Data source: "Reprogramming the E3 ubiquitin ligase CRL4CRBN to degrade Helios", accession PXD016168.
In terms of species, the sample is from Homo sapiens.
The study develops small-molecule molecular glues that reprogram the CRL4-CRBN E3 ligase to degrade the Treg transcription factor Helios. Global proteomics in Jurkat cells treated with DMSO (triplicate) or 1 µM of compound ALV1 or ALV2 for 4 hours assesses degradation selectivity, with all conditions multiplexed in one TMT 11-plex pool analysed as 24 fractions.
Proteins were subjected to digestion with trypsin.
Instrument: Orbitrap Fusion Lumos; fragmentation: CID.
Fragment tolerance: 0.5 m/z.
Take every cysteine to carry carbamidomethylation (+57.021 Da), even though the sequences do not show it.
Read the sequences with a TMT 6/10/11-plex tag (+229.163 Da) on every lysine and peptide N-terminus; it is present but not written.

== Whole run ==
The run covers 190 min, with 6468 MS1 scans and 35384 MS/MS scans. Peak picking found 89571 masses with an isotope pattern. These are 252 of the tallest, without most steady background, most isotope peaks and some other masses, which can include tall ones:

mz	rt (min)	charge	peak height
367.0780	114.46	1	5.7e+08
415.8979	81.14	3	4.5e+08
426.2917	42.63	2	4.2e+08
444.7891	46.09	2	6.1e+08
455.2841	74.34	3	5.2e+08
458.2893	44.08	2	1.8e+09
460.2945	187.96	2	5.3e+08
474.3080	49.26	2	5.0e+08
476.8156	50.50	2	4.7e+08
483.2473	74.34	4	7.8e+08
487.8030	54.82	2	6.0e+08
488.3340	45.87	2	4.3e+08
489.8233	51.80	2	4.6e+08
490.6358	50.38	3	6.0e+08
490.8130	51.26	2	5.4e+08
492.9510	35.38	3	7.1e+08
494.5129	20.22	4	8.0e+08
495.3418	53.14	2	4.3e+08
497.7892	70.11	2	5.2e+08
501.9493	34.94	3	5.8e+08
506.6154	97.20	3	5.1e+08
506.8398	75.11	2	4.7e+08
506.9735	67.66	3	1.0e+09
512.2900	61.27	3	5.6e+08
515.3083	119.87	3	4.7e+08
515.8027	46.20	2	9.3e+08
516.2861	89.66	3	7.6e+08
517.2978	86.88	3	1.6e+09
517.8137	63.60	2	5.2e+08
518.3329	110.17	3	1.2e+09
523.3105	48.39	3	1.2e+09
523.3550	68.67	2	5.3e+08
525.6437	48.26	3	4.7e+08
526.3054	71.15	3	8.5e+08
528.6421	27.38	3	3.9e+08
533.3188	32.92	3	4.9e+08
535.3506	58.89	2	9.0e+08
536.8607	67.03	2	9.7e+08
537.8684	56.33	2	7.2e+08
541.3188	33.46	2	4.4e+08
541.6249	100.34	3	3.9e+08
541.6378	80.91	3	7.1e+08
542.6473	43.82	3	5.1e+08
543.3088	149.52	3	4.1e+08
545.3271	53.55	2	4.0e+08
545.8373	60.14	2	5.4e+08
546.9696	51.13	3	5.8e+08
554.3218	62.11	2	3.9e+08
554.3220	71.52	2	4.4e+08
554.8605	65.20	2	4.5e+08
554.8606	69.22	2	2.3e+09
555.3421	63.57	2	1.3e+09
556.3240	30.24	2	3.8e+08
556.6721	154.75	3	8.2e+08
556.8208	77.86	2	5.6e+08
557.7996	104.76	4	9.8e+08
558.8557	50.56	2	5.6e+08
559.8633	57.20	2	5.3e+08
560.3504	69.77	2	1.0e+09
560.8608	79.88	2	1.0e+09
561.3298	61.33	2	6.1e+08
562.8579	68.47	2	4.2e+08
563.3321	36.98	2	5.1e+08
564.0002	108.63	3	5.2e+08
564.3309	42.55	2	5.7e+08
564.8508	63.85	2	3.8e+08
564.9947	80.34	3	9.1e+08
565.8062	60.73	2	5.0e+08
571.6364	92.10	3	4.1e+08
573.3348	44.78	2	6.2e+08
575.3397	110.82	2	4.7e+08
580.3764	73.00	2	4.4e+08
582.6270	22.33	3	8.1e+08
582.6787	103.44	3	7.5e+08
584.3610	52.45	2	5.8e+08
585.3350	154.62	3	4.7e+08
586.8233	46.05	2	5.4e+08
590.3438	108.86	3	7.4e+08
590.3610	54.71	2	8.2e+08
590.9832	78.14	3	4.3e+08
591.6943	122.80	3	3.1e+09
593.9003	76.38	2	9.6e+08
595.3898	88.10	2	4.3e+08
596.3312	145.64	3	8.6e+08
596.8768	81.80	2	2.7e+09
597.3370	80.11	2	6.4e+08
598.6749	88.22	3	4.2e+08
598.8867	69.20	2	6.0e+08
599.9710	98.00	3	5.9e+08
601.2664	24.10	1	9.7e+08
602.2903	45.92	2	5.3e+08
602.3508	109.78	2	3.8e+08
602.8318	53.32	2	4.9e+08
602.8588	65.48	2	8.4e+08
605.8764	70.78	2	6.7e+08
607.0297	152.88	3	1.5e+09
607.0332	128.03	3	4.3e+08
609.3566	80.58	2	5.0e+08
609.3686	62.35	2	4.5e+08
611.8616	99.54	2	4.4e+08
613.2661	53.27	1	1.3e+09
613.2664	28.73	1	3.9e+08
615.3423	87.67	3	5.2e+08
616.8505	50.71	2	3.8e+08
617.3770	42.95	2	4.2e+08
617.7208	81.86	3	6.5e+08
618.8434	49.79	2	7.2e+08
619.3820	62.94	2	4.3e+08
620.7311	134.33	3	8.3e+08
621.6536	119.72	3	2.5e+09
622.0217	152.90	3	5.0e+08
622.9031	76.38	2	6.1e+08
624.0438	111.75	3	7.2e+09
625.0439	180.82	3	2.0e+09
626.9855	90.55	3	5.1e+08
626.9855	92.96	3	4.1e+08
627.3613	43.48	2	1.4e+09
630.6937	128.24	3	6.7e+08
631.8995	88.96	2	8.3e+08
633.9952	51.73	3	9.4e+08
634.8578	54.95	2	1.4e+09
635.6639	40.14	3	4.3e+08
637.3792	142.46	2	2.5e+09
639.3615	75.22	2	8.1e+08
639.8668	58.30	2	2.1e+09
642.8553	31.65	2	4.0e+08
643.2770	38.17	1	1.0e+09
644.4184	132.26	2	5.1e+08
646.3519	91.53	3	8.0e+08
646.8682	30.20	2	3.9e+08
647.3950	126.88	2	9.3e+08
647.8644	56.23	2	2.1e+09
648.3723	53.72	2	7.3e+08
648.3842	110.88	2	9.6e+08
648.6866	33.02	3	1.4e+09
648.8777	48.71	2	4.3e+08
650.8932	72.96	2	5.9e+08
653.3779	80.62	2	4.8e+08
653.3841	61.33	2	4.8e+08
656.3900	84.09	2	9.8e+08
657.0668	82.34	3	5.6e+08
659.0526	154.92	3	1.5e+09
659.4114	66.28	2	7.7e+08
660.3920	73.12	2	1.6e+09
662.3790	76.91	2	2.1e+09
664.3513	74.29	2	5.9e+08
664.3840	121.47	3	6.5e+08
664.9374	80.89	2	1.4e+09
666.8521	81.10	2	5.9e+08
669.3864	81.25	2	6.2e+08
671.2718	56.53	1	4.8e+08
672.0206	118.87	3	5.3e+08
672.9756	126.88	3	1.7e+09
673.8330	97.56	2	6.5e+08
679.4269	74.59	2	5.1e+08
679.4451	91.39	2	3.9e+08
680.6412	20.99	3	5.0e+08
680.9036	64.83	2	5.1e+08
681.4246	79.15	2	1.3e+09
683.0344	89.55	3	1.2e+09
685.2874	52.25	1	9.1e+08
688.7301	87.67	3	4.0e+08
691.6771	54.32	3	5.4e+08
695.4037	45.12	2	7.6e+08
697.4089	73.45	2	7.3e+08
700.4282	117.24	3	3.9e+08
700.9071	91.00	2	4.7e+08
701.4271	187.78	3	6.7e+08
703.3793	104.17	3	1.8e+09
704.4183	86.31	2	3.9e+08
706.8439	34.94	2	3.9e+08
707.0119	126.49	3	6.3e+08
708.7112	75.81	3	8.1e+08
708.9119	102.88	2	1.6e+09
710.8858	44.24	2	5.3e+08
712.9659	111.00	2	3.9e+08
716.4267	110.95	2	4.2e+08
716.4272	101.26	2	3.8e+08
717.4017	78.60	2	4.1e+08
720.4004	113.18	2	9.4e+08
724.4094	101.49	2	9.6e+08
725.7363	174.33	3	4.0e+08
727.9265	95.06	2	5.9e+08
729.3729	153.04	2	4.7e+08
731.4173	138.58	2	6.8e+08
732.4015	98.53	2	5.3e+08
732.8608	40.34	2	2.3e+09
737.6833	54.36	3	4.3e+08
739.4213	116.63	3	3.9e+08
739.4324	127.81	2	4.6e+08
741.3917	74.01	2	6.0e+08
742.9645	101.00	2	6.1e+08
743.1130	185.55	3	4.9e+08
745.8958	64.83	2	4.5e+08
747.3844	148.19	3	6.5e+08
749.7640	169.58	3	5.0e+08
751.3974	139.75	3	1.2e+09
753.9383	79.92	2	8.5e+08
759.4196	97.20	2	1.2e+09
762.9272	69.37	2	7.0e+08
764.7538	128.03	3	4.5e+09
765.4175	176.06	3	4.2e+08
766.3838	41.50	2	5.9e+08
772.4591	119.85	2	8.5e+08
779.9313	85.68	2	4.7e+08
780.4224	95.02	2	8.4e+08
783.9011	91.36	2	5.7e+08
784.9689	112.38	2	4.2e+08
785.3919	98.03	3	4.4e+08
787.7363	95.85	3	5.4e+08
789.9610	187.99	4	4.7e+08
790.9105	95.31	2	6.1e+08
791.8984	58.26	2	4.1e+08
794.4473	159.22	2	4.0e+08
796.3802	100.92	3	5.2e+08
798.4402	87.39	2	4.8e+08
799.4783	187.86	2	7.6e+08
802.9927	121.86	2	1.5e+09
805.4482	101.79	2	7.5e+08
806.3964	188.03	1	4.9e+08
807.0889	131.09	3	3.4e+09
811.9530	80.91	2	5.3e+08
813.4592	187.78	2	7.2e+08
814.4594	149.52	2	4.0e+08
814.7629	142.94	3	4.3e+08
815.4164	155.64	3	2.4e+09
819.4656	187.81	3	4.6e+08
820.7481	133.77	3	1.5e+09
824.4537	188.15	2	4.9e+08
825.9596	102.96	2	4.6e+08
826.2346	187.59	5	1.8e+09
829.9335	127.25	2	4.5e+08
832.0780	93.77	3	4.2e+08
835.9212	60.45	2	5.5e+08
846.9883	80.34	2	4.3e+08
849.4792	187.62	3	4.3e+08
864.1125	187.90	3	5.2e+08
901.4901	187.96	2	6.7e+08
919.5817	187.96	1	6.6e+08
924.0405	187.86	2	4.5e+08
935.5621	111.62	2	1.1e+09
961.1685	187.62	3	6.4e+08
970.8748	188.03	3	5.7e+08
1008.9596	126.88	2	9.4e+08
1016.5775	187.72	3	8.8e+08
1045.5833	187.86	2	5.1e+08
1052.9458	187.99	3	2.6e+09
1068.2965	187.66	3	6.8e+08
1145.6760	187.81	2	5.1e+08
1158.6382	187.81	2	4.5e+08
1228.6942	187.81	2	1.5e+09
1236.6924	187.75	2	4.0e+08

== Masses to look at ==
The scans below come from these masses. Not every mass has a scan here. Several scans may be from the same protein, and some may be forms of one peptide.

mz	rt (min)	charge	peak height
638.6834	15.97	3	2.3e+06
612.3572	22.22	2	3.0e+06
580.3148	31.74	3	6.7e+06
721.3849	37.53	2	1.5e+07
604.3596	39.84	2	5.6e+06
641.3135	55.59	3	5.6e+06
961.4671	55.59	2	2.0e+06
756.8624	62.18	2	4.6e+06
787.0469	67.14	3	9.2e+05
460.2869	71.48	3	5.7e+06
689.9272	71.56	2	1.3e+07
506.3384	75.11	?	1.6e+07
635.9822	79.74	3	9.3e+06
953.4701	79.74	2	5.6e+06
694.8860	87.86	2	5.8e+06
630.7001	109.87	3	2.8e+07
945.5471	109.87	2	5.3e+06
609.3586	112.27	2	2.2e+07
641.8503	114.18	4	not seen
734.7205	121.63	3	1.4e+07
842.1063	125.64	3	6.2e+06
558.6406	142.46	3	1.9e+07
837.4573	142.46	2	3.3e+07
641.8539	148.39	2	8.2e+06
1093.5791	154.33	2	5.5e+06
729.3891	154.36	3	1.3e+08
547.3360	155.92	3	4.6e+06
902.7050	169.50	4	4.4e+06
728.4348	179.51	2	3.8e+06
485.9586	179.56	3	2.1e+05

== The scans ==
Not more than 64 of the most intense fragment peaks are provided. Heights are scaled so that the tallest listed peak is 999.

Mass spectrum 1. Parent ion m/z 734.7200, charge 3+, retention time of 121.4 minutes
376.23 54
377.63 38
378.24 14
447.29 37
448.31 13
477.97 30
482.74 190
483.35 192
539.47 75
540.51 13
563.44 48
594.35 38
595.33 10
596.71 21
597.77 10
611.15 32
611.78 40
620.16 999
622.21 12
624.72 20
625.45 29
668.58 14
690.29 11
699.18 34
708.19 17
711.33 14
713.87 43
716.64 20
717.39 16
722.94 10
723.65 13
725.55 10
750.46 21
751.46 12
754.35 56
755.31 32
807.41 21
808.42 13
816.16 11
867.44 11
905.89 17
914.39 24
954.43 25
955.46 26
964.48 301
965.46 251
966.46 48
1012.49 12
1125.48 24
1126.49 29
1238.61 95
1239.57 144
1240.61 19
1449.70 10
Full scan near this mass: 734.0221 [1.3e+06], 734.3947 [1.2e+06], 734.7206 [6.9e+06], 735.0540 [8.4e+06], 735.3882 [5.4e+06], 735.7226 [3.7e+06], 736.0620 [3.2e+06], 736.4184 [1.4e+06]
Putative IDs: {"YTQQGFGNLPICM[Oxidation]AK": "99%"}
Peak assignments: y1 = 376.23; y4 2+ = 377.63; y2 = 447.29; y2 isotope = 448.31; y6 2+ = 482.74; y7 2+ = 539.47; b8 2+ = 563.44; b9 2+ = 620.16; b4 = 750.46; b4 isotope = 751.46; y4 = 754.35; y4 isotope = 755.31; b5 = 807.41; b5 isotope = 808.42; b14 2+ = 914.39; b6 = 954.43; y6 = 964.48; b8 = 1125.48; b9 = 1238.61

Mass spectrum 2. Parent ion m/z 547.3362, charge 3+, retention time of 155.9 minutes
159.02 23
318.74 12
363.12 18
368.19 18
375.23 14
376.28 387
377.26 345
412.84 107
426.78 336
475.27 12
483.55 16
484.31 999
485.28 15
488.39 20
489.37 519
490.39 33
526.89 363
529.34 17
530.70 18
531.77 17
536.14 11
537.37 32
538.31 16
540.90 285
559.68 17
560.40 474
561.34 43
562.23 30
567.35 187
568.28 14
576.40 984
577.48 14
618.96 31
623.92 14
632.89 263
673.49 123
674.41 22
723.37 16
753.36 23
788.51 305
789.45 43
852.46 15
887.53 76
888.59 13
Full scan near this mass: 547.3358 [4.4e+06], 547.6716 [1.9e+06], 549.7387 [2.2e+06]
Putative IDs: {"LSHWVDIALK": "99%"}
Peak assignments: W immonium = 159.02; y1 = 376.28; b5 2+ = 426.78; b6 2+ = 484.31; y2 = 489.37; y2 isotope = 490.39; y7 2+ = 537.37; b7 2+ = 540.90; y3 = 560.40; y3 isotope = 561.34; b3 = 567.35; b3 isotope = 568.28; b8 2+ = 576.40; b9 2+ = 632.89; y4 = 673.49; y4 isotope = 674.41; b4 = 753.36; y5 = 788.51; y5 isotope = 789.45; b5 = 852.46; y6 = 887.53; y6 isotope = 888.59

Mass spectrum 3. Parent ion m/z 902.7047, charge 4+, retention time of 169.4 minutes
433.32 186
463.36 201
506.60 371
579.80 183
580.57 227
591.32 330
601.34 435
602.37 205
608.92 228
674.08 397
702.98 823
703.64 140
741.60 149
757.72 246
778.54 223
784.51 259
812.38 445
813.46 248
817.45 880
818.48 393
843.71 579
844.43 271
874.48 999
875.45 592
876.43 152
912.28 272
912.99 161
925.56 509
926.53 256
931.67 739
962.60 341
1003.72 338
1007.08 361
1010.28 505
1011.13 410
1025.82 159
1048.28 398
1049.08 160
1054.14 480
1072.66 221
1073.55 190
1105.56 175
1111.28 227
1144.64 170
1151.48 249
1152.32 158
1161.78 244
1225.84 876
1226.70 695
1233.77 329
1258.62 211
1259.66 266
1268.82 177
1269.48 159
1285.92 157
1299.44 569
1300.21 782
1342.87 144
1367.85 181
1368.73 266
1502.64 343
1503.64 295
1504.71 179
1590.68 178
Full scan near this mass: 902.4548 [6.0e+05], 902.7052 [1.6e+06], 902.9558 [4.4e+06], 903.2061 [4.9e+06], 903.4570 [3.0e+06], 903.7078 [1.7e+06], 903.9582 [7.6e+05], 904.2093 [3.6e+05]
Putative IDs: {"EIEPNLFADEDSPVHGDILEFHGPEGTGK": "99%"}
Peak assignments: y2 = 433.32; b6 2+ = 463.36; y9 2+ = 579.80; y4 = 591.32; b3 = 601.34; b3 isotope = 602.37; y18 3+ = 702.98; b5 = 812.38; b5 isotope = 813.46; y6 = 817.45; y6 isotope = 818.48; y14 2+ = 843.71; y7 = 874.48; y7 isotope = 875.45; y15 2+ or b22 3+ = 912.28; b6 = 925.56; b6 isotope = 926.53; y17 2+ = 1010.28; b17 2+ = 1048.28; b7 = 1072.66; b7 isotope = 1073.55; y19 2+ = 1111.28; b20 2+ = 1225.84; b9 = 1258.62; y22-H2O 2+ = 1259.66; y22 2+ = 1268.82; b21 2+ = 1299.44; b22 2+ = 1367.85; b11 = 1502.64; b11 isotope = 1503.64

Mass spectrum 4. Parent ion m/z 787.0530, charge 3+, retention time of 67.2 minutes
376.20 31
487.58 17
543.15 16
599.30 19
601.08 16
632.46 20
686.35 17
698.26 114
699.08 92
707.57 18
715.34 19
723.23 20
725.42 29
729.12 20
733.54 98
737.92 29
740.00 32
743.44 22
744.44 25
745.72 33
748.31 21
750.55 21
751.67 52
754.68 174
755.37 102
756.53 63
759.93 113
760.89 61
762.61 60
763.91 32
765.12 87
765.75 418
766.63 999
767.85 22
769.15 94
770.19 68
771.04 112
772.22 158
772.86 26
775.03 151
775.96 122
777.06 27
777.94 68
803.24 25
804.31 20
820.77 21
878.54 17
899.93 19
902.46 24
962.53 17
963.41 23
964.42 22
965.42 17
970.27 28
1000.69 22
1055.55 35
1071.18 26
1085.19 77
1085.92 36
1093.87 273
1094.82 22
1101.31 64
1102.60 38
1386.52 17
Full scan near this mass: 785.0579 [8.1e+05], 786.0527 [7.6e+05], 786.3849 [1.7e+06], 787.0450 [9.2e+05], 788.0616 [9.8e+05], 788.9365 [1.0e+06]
Putative IDs: no confident match

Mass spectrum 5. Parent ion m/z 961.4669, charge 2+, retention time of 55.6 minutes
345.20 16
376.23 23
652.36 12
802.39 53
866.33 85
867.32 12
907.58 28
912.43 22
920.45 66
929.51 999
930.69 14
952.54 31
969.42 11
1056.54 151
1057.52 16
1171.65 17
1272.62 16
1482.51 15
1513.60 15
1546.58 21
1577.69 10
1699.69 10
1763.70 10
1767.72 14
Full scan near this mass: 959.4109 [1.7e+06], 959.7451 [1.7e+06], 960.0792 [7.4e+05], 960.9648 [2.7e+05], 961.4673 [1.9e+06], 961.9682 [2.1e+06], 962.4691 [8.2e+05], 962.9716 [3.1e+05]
Putative IDs: {"DM[Oxidation]GTTDSGPYFEK": "99%"}
Peak assignments: b1 = 345.20; y1 = 376.23; y3 = 652.36; b6 = 866.33; b6 isotope = 867.32; y5 = 912.43; y7 = 1056.54; y7 isotope = 1057.52; y9 = 1272.62; b12 = 1546.58; y12 = 1577.69

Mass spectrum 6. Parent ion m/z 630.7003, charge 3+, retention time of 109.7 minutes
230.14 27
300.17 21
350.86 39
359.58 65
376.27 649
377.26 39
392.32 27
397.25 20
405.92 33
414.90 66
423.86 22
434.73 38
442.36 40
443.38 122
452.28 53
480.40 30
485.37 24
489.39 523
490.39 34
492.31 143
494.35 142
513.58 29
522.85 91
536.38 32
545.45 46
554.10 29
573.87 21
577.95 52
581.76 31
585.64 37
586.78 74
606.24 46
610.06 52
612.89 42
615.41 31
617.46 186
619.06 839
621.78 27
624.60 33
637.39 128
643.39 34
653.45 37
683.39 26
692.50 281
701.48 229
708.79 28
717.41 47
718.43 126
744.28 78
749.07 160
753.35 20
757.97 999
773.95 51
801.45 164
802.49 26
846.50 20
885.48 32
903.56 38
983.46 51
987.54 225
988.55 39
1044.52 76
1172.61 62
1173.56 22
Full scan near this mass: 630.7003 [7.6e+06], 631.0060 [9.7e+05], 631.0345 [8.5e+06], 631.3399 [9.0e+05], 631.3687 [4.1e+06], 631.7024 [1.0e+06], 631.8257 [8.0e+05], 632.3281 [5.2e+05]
Putative IDs: {"VLSNTGWGQTQIK": "99%"}
Peak assignments: y1 = 376.27; y1 isotope = 377.26; b2 = 442.36; y6-H2O 2+ = 443.38; y6 2+ = 452.28; y2 = 489.39; y2 isotope = 490.39; b7 2+ = 494.35; b8 2+ = 522.85; y7 2+ = 545.45; y8 2+ = 573.87; b9 2+ = 586.78; y3 = 617.46; b10 2+ = 637.39; b4 = 643.39; b11-H2O 2+ = 692.50; b11 2+ = 701.48; y4 = 718.43; b12-H2O 2+ = 749.07; b12 2+ = 757.97; b6 = 801.45; b6 isotope = 802.49; y5 = 846.50; y6-H2O = 885.48; y6 = 903.56; b7 = 987.54; b7 isotope = 988.55; b8 = 1044.52; b9 = 1172.61; b9 isotope = 1173.56

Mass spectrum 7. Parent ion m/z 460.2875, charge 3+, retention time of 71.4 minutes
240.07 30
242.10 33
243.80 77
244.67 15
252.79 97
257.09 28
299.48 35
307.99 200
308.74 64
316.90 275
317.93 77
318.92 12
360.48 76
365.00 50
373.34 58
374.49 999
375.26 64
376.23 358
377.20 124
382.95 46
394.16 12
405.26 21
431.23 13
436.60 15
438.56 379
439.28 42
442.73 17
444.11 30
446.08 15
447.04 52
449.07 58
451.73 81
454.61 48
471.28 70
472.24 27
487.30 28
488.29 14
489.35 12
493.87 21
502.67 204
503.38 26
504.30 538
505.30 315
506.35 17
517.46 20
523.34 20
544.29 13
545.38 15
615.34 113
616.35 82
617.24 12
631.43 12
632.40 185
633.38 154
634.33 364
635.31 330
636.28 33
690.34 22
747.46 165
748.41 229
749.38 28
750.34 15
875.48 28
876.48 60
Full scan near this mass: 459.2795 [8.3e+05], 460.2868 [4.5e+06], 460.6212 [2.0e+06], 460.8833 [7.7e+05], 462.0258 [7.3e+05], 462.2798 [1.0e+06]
Putative IDs: {"IQYLQQK": "98%"}
Peak assignments: y2 2+ = 252.79; y3 2+ = 316.90; y4 2+ = 373.34; b4 2+ = 374.49; y1 = 376.23; y1 isotope = 377.20; b5 2+ = 438.56; b2 = 471.28; b2 isotope = 472.24; y2-NH3 = 487.30; b6 2+ = 502.67; y2 = 504.30; y3-NH3 = 615.34; y3 = 632.40; b3 = 634.33; b4 = 747.46; b5 = 875.48

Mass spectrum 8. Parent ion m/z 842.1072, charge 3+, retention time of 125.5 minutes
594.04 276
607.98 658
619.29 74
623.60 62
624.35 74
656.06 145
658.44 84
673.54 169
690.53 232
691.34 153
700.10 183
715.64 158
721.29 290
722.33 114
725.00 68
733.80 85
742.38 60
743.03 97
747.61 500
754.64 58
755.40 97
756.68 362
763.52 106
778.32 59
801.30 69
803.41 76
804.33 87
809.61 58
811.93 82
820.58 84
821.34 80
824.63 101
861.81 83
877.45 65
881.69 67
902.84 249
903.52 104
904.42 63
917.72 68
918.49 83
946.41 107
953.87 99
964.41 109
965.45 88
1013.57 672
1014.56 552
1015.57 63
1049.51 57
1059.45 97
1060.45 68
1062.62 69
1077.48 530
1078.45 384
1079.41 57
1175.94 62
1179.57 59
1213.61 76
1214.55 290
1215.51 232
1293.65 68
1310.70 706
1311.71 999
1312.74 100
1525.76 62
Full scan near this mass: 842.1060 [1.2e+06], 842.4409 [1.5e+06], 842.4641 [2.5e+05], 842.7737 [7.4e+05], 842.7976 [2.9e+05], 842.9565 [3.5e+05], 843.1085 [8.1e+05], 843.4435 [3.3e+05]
Putative IDs: {"DCTN[Deamidated]GVSLHPSLPLLATASGQR": "95%"}
Peak assignments: y6 = 619.29; y13 2+ = 656.06; b11 2+ = 700.10; y14-H2O 2+ = 715.64; b4 = 721.29; b4 isotope = 722.33; b12-H2O 2+ = 747.61; b12 2+ = 756.68; b5 = 778.32; y8 = 803.41; y16 2+ = 824.63; b14 2+ = 861.81; b6 = 877.45; y18 2+ = 902.84; b7-H2O = 946.41; b16 2+ = 953.87; b7 = 964.41; y10 = 1013.57; y10 isotope = 1014.56; a8 = 1049.51; b8-H2O = 1059.45; b8 = 1077.48; b8 isotope = 1078.45; y12 = 1213.61; b9 = 1214.55; b9 isotope = 1215.51; y13 = 1310.70; b10 = 1311.71; b10 isotope = 1312.74

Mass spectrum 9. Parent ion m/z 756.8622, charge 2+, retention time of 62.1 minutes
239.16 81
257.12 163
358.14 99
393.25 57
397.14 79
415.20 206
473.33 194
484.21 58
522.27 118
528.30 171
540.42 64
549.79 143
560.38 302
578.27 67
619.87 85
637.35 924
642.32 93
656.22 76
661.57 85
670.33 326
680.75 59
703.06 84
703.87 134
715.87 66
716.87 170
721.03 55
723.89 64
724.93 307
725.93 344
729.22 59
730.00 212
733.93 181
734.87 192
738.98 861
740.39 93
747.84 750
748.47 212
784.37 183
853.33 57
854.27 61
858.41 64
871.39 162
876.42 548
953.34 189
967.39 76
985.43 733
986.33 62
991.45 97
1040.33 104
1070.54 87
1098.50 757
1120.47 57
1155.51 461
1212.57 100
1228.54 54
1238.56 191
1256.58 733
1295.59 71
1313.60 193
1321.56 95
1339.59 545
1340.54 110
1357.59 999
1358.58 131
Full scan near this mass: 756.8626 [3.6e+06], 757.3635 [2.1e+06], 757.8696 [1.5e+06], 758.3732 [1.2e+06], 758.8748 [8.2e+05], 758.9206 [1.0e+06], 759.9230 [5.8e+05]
Putative IDs: {"YEDFSNLGTTH": "99%"}
Peak assignments: y2-H2O = 239.16; y2 = 257.12; y3 = 358.14; b1 = 393.25; y4-H2O = 397.14; y4 = 415.20; b2 = 522.27; y5 = 528.30; b3 = 637.35; y6 = 642.32; y7 = 729.22; precursor-H2O 2+ = 747.84; b4 = 784.37; b5-H2O = 853.33; y8-H2O = 858.41; b5 = 871.39; y8 = 876.42; b6-H2O = 967.39; b6 = 985.43; b6 isotope = 986.33; y9 = 991.45; a7 = 1070.54; b7 = 1098.50; y10 = 1120.47; b8 = 1155.51; a9 = 1228.54; b9-H2O = 1238.56; b9 = 1256.58; b10-H2O = 1339.59; b10-H2O isotope = 1340.54; b10 = 1357.59; b10 isotope = 1358.58

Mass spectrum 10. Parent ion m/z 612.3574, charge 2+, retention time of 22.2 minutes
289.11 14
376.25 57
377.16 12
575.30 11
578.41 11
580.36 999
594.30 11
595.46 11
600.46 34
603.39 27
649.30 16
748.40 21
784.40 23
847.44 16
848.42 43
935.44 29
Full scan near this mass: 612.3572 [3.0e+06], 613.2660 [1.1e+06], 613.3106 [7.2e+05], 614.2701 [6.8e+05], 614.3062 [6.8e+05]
Putative IDs: {"M[Oxidation]VVASDK": "90%"}
Peak assignments: y1 = 376.25; b3 = 575.30; precursor-H2O 2+ = 603.39; y5 = 748.40; b6 = 848.42

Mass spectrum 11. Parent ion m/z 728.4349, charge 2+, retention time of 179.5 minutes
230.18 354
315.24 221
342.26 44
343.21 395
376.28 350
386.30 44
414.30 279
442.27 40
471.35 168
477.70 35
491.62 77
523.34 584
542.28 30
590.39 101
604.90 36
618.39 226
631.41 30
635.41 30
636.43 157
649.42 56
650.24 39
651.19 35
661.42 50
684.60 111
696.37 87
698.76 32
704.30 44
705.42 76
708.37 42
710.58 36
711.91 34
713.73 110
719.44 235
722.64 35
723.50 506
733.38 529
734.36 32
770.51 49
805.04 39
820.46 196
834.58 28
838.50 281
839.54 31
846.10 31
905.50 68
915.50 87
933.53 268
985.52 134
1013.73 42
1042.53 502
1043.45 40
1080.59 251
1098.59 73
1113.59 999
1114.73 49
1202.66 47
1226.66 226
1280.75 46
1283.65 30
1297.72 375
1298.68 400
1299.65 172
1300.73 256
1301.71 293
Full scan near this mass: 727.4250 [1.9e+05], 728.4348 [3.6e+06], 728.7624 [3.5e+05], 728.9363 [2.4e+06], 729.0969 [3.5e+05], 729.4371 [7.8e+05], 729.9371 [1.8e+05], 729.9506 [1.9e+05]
Putative IDs: {"IAGFDSIFK": "99%"}
Peak assignments: a1 = 315.24; b1 = 343.21; y1 = 376.28; a2 = 386.30; b2 = 414.30; b3 = 471.35; y2 = 523.34; a4 = 590.39; b4 = 618.39; y3 = 636.43; precursor-H2O 2+ = 719.44; y4 = 723.50; b5 = 733.38; b5 isotope = 734.36; b6 = 820.46; y5 = 838.50; y5 isotope = 839.54; a7 = 905.50; b7-H2O = 915.50; b7 = 933.53; y6 = 985.52; y7 = 1042.53; y7 isotope = 1043.45; b8 = 1080.59; y8 = 1113.59; y8 isotope = 1114.73

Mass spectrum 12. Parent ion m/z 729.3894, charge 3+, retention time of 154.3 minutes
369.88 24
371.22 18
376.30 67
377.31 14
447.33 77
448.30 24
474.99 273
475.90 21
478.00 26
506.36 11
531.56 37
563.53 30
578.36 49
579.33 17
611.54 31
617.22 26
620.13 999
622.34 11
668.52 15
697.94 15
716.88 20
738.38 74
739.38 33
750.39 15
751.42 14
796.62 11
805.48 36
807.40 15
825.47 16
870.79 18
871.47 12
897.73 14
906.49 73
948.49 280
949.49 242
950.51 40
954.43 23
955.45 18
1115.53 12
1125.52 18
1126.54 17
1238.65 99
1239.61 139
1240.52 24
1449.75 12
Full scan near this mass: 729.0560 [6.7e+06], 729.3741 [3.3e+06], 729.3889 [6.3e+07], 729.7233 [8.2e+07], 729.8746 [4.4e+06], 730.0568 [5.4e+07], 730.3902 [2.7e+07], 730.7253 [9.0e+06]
Against scan 1, this peptide measures about 15.99 Da lighter. Recurring here: that scan's b5, b6, b8, b8 2+, b9, b9 2+, y1 and y2. Shifted by that mass, divided by the ion's charge: that scan's y4 to 738.38, y4 2+ to 369.88, y6 to 948.49, y6 2+ to 474.99, y7 2+ to 531.56.
Putative IDs: {"YTQQGFGNLPICMAK": "99%"}
Peak assignments: y4 2+ = 369.88; y1 = 376.30; y1 isotope = 377.31; y2 = 447.33; y2 isotope = 448.30; y6 2+ = 474.99; y7 2+ = 531.56; b8 2+ = 563.53; y3 = 578.36; y3 isotope = 579.33; b9 2+ = 620.13; b3 = 622.34; y4 = 738.38; y4 isotope = 739.38; b4 = 750.39; b5 = 807.40; y6 = 948.49; b6 = 954.43; b8 = 1125.52; b9 = 1238.65

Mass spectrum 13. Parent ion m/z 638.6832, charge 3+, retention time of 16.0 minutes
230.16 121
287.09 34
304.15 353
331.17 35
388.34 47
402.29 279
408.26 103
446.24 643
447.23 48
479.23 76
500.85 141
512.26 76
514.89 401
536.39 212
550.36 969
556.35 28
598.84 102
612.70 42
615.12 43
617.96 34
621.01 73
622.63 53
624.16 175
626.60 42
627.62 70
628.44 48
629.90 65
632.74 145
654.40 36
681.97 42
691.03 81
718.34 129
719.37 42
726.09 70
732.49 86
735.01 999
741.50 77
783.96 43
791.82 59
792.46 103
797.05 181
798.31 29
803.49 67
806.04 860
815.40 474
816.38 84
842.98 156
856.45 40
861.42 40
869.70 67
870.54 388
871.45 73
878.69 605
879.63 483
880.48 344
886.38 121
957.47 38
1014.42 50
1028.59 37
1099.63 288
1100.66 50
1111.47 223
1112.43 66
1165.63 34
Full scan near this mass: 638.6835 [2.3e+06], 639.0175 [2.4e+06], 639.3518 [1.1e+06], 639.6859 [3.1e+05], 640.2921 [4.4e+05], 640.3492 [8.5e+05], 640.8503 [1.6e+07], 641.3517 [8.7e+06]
Putative IDs: {"TDKPGAAPPSTEER": "99%"}
Peak assignments: y2-NH3 = 287.09; y2 = 304.15; b1 = 331.17; b3 2+ = 402.29; y7 2+ = 408.26; b2 = 446.24; b2 isotope = 447.23; b6 2+ = 514.89; b7 2+ = 550.36; y11 2+ = 556.35; b8 2+ = 598.84; precursor-H2O 3+ = 632.74; b10-H2O 2+ = 681.97; b10 2+ = 691.03; y6 = 718.34; y6 isotope = 719.37; b11-H2O 2+ = 732.49; y12 2+ = 735.01; b11 2+ = 741.50; y13 2+ = 792.46; b12-H2O 2+ = 797.05; y7-NH3 = 798.31; b3 = 803.49; b12 2+ = 806.04; y7 = 815.40; y7 isotope = 816.38; b13-H2O 2+ = 861.42; b13 2+ = 870.54; y8 = 886.38; y10 = 1014.42; b6 = 1028.59; b7 = 1099.63; b7 isotope = 1100.66; y11 = 1111.47; y11 isotope = 1112.43

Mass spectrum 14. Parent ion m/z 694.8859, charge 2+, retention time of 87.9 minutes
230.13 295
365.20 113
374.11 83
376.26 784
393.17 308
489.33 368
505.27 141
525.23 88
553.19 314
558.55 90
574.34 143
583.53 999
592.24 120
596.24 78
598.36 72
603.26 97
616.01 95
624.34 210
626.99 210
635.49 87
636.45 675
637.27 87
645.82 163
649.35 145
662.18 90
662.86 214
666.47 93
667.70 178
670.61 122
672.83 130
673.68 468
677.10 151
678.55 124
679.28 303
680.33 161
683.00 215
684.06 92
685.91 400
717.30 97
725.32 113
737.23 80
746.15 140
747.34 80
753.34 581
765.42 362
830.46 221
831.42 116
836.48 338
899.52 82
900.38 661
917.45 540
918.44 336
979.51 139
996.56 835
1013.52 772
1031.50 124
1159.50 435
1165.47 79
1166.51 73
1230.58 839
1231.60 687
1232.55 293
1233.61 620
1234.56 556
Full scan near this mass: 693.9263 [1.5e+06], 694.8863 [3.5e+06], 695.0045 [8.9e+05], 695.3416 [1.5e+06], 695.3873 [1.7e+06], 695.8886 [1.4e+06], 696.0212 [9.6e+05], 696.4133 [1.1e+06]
Putative IDs: {"YCAEFIK": "99%"}
Peak assignments: a1 = 365.20; y1 = 376.26; b1 = 393.17; y2 = 489.33; a2 = 525.23; b2 = 553.19; a3 = 596.24; b3 = 624.34; y3 = 636.45; y3 isotope = 637.27; precursor-H2O 2+ = 685.91; a4 = 725.32; b4 = 753.34; y4 = 765.42; y5 = 836.48; b5 = 900.38; y6-NH3 = 979.51; y6 = 996.56; b6 = 1013.52

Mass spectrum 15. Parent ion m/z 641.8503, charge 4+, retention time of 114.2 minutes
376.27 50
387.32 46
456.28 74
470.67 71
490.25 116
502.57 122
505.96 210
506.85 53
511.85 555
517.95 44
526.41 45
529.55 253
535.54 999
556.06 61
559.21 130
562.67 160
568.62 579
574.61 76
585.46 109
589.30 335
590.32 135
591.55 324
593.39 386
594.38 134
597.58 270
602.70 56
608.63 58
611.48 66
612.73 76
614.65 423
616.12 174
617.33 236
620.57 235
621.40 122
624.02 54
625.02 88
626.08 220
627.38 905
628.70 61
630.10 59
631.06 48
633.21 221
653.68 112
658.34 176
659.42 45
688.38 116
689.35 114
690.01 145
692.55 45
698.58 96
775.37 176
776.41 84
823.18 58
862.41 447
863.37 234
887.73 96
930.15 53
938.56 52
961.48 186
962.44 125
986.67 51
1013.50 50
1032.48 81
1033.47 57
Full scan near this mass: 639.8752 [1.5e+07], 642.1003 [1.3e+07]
Putative IDs: {"LIHPTENITFHAVSSVVNNSR": "99%"}
Peak assignments: y3 = 376.27; b2 = 456.28; y4 = 490.25; b11 3+ = 511.85; b7 2+ = 517.95; b12 3+ = 535.54; b13 3+ = 568.62; y11 2+ = 585.46; y5 = 589.30; y5 isotope = 590.32; b3 = 593.39; b3 isotope = 594.38; b14 3+ = 597.58; b9 2+ = 625.02; y6 = 688.38; b10 2+ = 698.58; y7 = 775.37; y7 isotope = 776.41; y8 = 862.41; y8 isotope = 863.37; y16 2+ = 887.73; y9 = 961.48; y9 isotope = 962.44; y18 2+ = 986.67; y10 = 1032.48; y10 isotope = 1033.47

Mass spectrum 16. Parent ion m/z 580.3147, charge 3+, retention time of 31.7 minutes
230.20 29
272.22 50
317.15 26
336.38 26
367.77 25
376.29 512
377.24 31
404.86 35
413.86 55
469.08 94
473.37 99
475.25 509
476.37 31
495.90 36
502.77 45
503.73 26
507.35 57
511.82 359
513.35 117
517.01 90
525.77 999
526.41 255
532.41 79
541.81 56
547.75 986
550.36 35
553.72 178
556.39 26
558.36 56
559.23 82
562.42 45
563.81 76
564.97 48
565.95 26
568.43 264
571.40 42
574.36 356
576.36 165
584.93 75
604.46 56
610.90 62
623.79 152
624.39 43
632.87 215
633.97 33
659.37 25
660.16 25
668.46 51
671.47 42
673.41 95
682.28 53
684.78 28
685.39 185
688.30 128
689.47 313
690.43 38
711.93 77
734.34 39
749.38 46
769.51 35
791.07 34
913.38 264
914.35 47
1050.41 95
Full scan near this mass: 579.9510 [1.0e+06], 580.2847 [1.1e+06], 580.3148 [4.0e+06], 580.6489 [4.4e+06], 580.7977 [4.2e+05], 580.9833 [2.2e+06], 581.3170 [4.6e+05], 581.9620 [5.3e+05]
Putative IDs: no reliable match

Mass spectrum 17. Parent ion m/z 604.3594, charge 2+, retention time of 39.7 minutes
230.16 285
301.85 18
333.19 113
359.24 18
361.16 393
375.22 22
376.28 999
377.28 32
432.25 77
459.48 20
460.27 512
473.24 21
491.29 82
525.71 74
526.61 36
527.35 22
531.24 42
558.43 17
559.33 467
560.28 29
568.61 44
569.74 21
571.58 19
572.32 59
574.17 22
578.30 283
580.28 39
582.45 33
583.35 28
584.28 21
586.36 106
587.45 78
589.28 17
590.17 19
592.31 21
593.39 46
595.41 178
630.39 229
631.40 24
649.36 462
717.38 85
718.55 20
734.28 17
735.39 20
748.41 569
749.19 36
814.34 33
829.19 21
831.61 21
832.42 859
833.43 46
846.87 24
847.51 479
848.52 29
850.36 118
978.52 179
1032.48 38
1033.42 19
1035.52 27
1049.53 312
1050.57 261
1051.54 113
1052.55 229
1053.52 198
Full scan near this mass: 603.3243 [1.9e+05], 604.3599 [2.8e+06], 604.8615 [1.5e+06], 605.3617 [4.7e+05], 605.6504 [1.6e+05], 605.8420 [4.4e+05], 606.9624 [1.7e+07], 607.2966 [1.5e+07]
Compared with scan 10, this peptide measures about 16.00 Da lighter. Recurring here: scan 10's y1 and y5. Shifted by that mass: that scan's b3 to 559.33, b6 to 832.42.
Putative IDs: {"MVVASDK": "99%"}
Peak assignments: a1 = 333.19; y1-NH3 = 359.24; b1 = 361.16; y1 = 376.28; y1 isotope = 377.28; a2 = 432.25; b2 = 460.27; y2-H2O = 473.24; y2 = 491.29; b3 = 559.33; y3 = 578.30; precursor-H2O 2+ = 595.41; b4 = 630.39; y4 = 649.36; b5 = 717.38; b5 isotope = 718.55; y5 = 748.41; b6-H2O = 814.34; b6 = 832.42; b6 isotope = 833.43; y6 = 847.51; y6 isotope = 848.52

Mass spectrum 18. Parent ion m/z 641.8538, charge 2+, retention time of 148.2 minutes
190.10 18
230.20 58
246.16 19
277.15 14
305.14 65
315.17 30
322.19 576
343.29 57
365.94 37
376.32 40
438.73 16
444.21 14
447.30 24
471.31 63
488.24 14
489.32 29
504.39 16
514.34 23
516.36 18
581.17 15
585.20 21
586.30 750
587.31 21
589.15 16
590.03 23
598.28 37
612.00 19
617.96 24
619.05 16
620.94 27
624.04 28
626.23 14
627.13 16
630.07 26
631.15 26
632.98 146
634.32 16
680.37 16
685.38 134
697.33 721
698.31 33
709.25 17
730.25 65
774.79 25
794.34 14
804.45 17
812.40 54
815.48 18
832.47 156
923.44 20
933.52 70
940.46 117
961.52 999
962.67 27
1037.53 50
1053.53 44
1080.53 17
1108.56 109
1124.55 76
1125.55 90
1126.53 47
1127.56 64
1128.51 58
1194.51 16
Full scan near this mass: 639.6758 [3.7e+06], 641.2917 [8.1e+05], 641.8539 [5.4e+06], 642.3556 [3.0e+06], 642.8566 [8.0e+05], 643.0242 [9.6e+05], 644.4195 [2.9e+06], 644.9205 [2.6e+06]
Putative IDs: {"LQDVFEFR": "99%"}
Peak assignments: y2-NH3 = 305.14; a1 = 315.17; y2 = 322.19; b1 = 343.29; b2 = 471.31; b3 = 586.30; b3 isotope = 587.31; y4 = 598.28; precursor-H2O 2+ = 632.98; b4 = 685.38; y5 = 697.33; y5 isotope = 698.31; y6 = 812.40; b5 = 832.47; y7-NH3 = 923.44; a6 = 933.52; y7 = 940.46; b6 = 961.52; b6 isotope = 962.67; b7 = 1108.56

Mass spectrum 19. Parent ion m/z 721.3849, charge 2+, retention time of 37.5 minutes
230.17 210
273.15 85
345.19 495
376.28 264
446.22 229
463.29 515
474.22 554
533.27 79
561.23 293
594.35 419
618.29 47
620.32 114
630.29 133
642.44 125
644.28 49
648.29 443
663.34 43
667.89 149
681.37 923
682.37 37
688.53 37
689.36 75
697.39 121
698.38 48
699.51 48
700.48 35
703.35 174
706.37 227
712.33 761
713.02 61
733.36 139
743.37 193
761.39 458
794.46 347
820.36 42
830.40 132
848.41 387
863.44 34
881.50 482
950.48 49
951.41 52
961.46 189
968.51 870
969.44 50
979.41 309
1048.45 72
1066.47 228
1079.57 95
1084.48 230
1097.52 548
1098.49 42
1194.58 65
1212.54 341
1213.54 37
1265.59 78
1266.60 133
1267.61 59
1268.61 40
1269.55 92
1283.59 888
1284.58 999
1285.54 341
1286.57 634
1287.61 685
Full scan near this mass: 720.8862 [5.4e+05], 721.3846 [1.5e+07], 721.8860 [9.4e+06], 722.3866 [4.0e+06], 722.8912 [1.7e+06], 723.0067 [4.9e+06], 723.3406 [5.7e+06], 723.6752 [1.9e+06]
Putative IDs: {"DESSLSMSK": "99%"}
Peak assignments: b1 = 345.19; y1 = 376.28; a2 or y2-NH3 = 446.22; y2 = 463.29; b2 = 474.22; a3 = 533.27; b3 = 561.23; y3 = 594.35; a4 = 620.32; b4-H2O = 630.29; b4 = 648.29; y4-H2O = 663.34; y4 = 681.37; y4 isotope = 682.37; precursor-H2O 2+ = 712.33; a5 = 733.36; b5-H2O = 743.37; b5 = 761.39; y5 = 794.46; a6 = 820.36; b6-H2O = 830.40; b6 = 848.41; y6-H2O = 863.44; y6 = 881.50; y7-H2O = 950.48; b7-H2O = 961.46; y7 = 968.51; y7 isotope = 969.44; b7 = 979.41; b8-H2O = 1048.45; b8 = 1066.47; y8-H2O = 1079.57; y8 = 1097.52; y8 isotope = 1098.49

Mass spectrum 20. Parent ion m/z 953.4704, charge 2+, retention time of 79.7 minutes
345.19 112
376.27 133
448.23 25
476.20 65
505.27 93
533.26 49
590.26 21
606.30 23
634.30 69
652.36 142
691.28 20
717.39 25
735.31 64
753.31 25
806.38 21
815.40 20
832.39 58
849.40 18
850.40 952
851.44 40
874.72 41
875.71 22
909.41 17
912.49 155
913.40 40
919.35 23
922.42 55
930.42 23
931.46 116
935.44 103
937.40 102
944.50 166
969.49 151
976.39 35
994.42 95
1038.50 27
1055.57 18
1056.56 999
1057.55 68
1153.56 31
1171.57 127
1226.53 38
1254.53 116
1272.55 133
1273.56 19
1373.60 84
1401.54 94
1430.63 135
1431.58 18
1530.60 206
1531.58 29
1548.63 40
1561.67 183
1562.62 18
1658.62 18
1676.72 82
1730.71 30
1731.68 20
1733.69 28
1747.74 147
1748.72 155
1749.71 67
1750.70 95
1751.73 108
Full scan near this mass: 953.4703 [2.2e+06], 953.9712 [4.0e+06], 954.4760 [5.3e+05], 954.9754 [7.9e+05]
Against scan 5, this peptide measures about 15.99 Da lighter. Recurring here: that scan's b1, y1, y3, y5, y7 and y9. Shifted by that mass: scan 5's b6 to 850.40, b12 to 1530.60, y12 to 1561.67.
Putative IDs: {"DMGTTDSGPYFEK": "99%"}
Peak assignments: b1 = 345.19; y1 = 376.27; a2 = 448.23; b2 = 476.20; y2 or a3 = 505.27; b3 = 533.26; a4 = 606.30; y3 = 652.36; b5-H2O = 717.39; b5 = 735.31; y4 = 815.40; b6-H2O = 832.39; b6 = 850.40; b6 isotope = 851.44; y5 = 912.49; y5 isotope = 913.40; b7-H2O = 919.35; b7 = 937.40; precursor-H2O 2+ = 944.50; y6 = 969.49; b8-H2O = 976.39; b8 = 994.42; y7-H2O = 1038.50; y7 = 1056.56; y7 isotope = 1057.55; y8-H2O = 1153.56; y8 = 1171.57; a10 = 1226.53; b10 = 1254.53; y9 = 1272.55; y9 isotope = 1273.56; y10 = 1373.60; b11 = 1401.54; y11 = 1430.63; y11 isotope = 1431.58; b12 = 1530.60; b12 isotope = 1531.58; y12 = 1561.67; y12 isotope = 1562.62

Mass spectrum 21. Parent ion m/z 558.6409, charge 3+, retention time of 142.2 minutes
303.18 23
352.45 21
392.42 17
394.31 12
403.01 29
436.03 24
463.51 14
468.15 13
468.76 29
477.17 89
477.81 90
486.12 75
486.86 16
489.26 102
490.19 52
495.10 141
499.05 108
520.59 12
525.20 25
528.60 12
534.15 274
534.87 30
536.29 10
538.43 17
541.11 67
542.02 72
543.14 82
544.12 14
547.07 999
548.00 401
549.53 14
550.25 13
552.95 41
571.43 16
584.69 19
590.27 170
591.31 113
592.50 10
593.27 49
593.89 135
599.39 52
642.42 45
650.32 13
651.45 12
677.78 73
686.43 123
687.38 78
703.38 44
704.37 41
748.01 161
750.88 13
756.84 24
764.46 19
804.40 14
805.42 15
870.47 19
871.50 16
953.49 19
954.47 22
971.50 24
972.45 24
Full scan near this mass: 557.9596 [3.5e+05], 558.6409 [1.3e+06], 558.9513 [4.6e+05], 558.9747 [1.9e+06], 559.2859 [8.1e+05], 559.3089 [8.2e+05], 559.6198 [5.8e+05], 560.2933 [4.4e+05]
Putative IDs: {"LDIDPSTITWQR": "99%"}
Peak assignments: y2 = 303.18; y6 2+ = 403.01; b6 2+ = 436.03; b7-H2O 2+ = 477.17; y3 = 489.26; y8 2+ = 495.10; y4 = 590.27; b9 2+ = 593.27; b4 or b10 2+ = 686.43; y5 = 703.38; b7 = 971.50

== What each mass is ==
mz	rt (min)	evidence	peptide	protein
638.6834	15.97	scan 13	TDKPGAAPPSTEER	MED12
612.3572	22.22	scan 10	M[Oxidation]VVASDK	MTHFD1L
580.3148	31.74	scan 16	unknown	-
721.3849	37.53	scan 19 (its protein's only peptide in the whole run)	DESSLSMSK	OSBPL8 (rests on one peptide)
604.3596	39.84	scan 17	MVVASDK	MTHFD1L
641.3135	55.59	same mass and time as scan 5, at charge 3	DM[Oxidation]GTTDSGPYFEK	TNRC6B
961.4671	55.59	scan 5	DM[Oxidation]GTTDSGPYFEK	TNRC6B
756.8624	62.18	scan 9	YEDFSNLGTTH	UQCRC2
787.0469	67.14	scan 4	unknown	-
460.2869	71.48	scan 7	IQYLQQK	TRMT13
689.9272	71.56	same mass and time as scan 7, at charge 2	IQYLQQK	TRMT13
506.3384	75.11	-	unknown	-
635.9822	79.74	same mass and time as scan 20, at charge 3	DMGTTDSGPYFEK	TNRC6B
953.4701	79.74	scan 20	DMGTTDSGPYFEK	TNRC6B
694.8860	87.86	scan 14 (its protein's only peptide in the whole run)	YCAEFIK	ATG10 (rests on one peptide)
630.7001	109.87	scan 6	VLSNTGWGQTQIK	TNRC6B
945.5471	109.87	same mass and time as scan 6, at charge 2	VLSNTGWGQTQIK	TNRC6B
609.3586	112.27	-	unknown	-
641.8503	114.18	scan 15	LIHPTENITFHAVSSVVNNSR	HMCES
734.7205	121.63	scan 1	YTQQGFGNLPICM[Oxidation]AK	MTHFD1L
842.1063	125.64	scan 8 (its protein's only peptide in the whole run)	DCTN[Deamidated]GVSLHPSLPLLATASGQR	WRAP53 (rests on one peptide)
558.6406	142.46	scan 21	LDIDPSTITWQR	MTHFD1L
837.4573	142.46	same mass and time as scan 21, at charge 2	LDIDPSTITWQR	MTHFD1L
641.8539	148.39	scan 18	LQDVFEFR	BRD2
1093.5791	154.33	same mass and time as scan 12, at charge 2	YTQQGFGNLPICMAK	MTHFD1L
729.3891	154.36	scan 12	YTQQGFGNLPICMAK	MTHFD1L
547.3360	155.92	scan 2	LSHWVDIALK	TRMT13
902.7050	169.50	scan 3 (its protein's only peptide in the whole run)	EIEPNLFADEDSPVHGDILEFHGPEGTGK	XRCC2 (rests on one peptide)
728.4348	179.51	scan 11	IAGFDSIFK	MED12
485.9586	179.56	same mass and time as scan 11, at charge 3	IAGFDSIFK	MED12

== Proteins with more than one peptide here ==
- Scans 1, 10, 12, 17 and 21: 3 peptides of Monofunctional C1-tetrahydrofolate synthase, mitochondrial (MTHFD1L, Q6UB35). These scans cover residues 564-575, 632-638 and 895-909 of its 978 residues.
- Scans 2 and 7: 2 peptides of tRNA:m(4)X modification enzyme TRM13 homolog (TRMT13, Q9NUP7). These scans cover residues 196-205 and 440-446 of its 481 residues.
- Scans 5, 6 and 20: 2 peptides of Trinucleotide repeat-containing gene 6B protein (TNRC6B, Q9UPQ9). These scans cover residues 617-629 and 1125-1137 of its 1833 residues.
- Scans 11 and 13: 2 peptides of Mediator of RNA polymerase II transcription subunit 12 (MED12, Q93074). These scans cover residues 1665-1673 and 1769-1782 of its 2177 residues.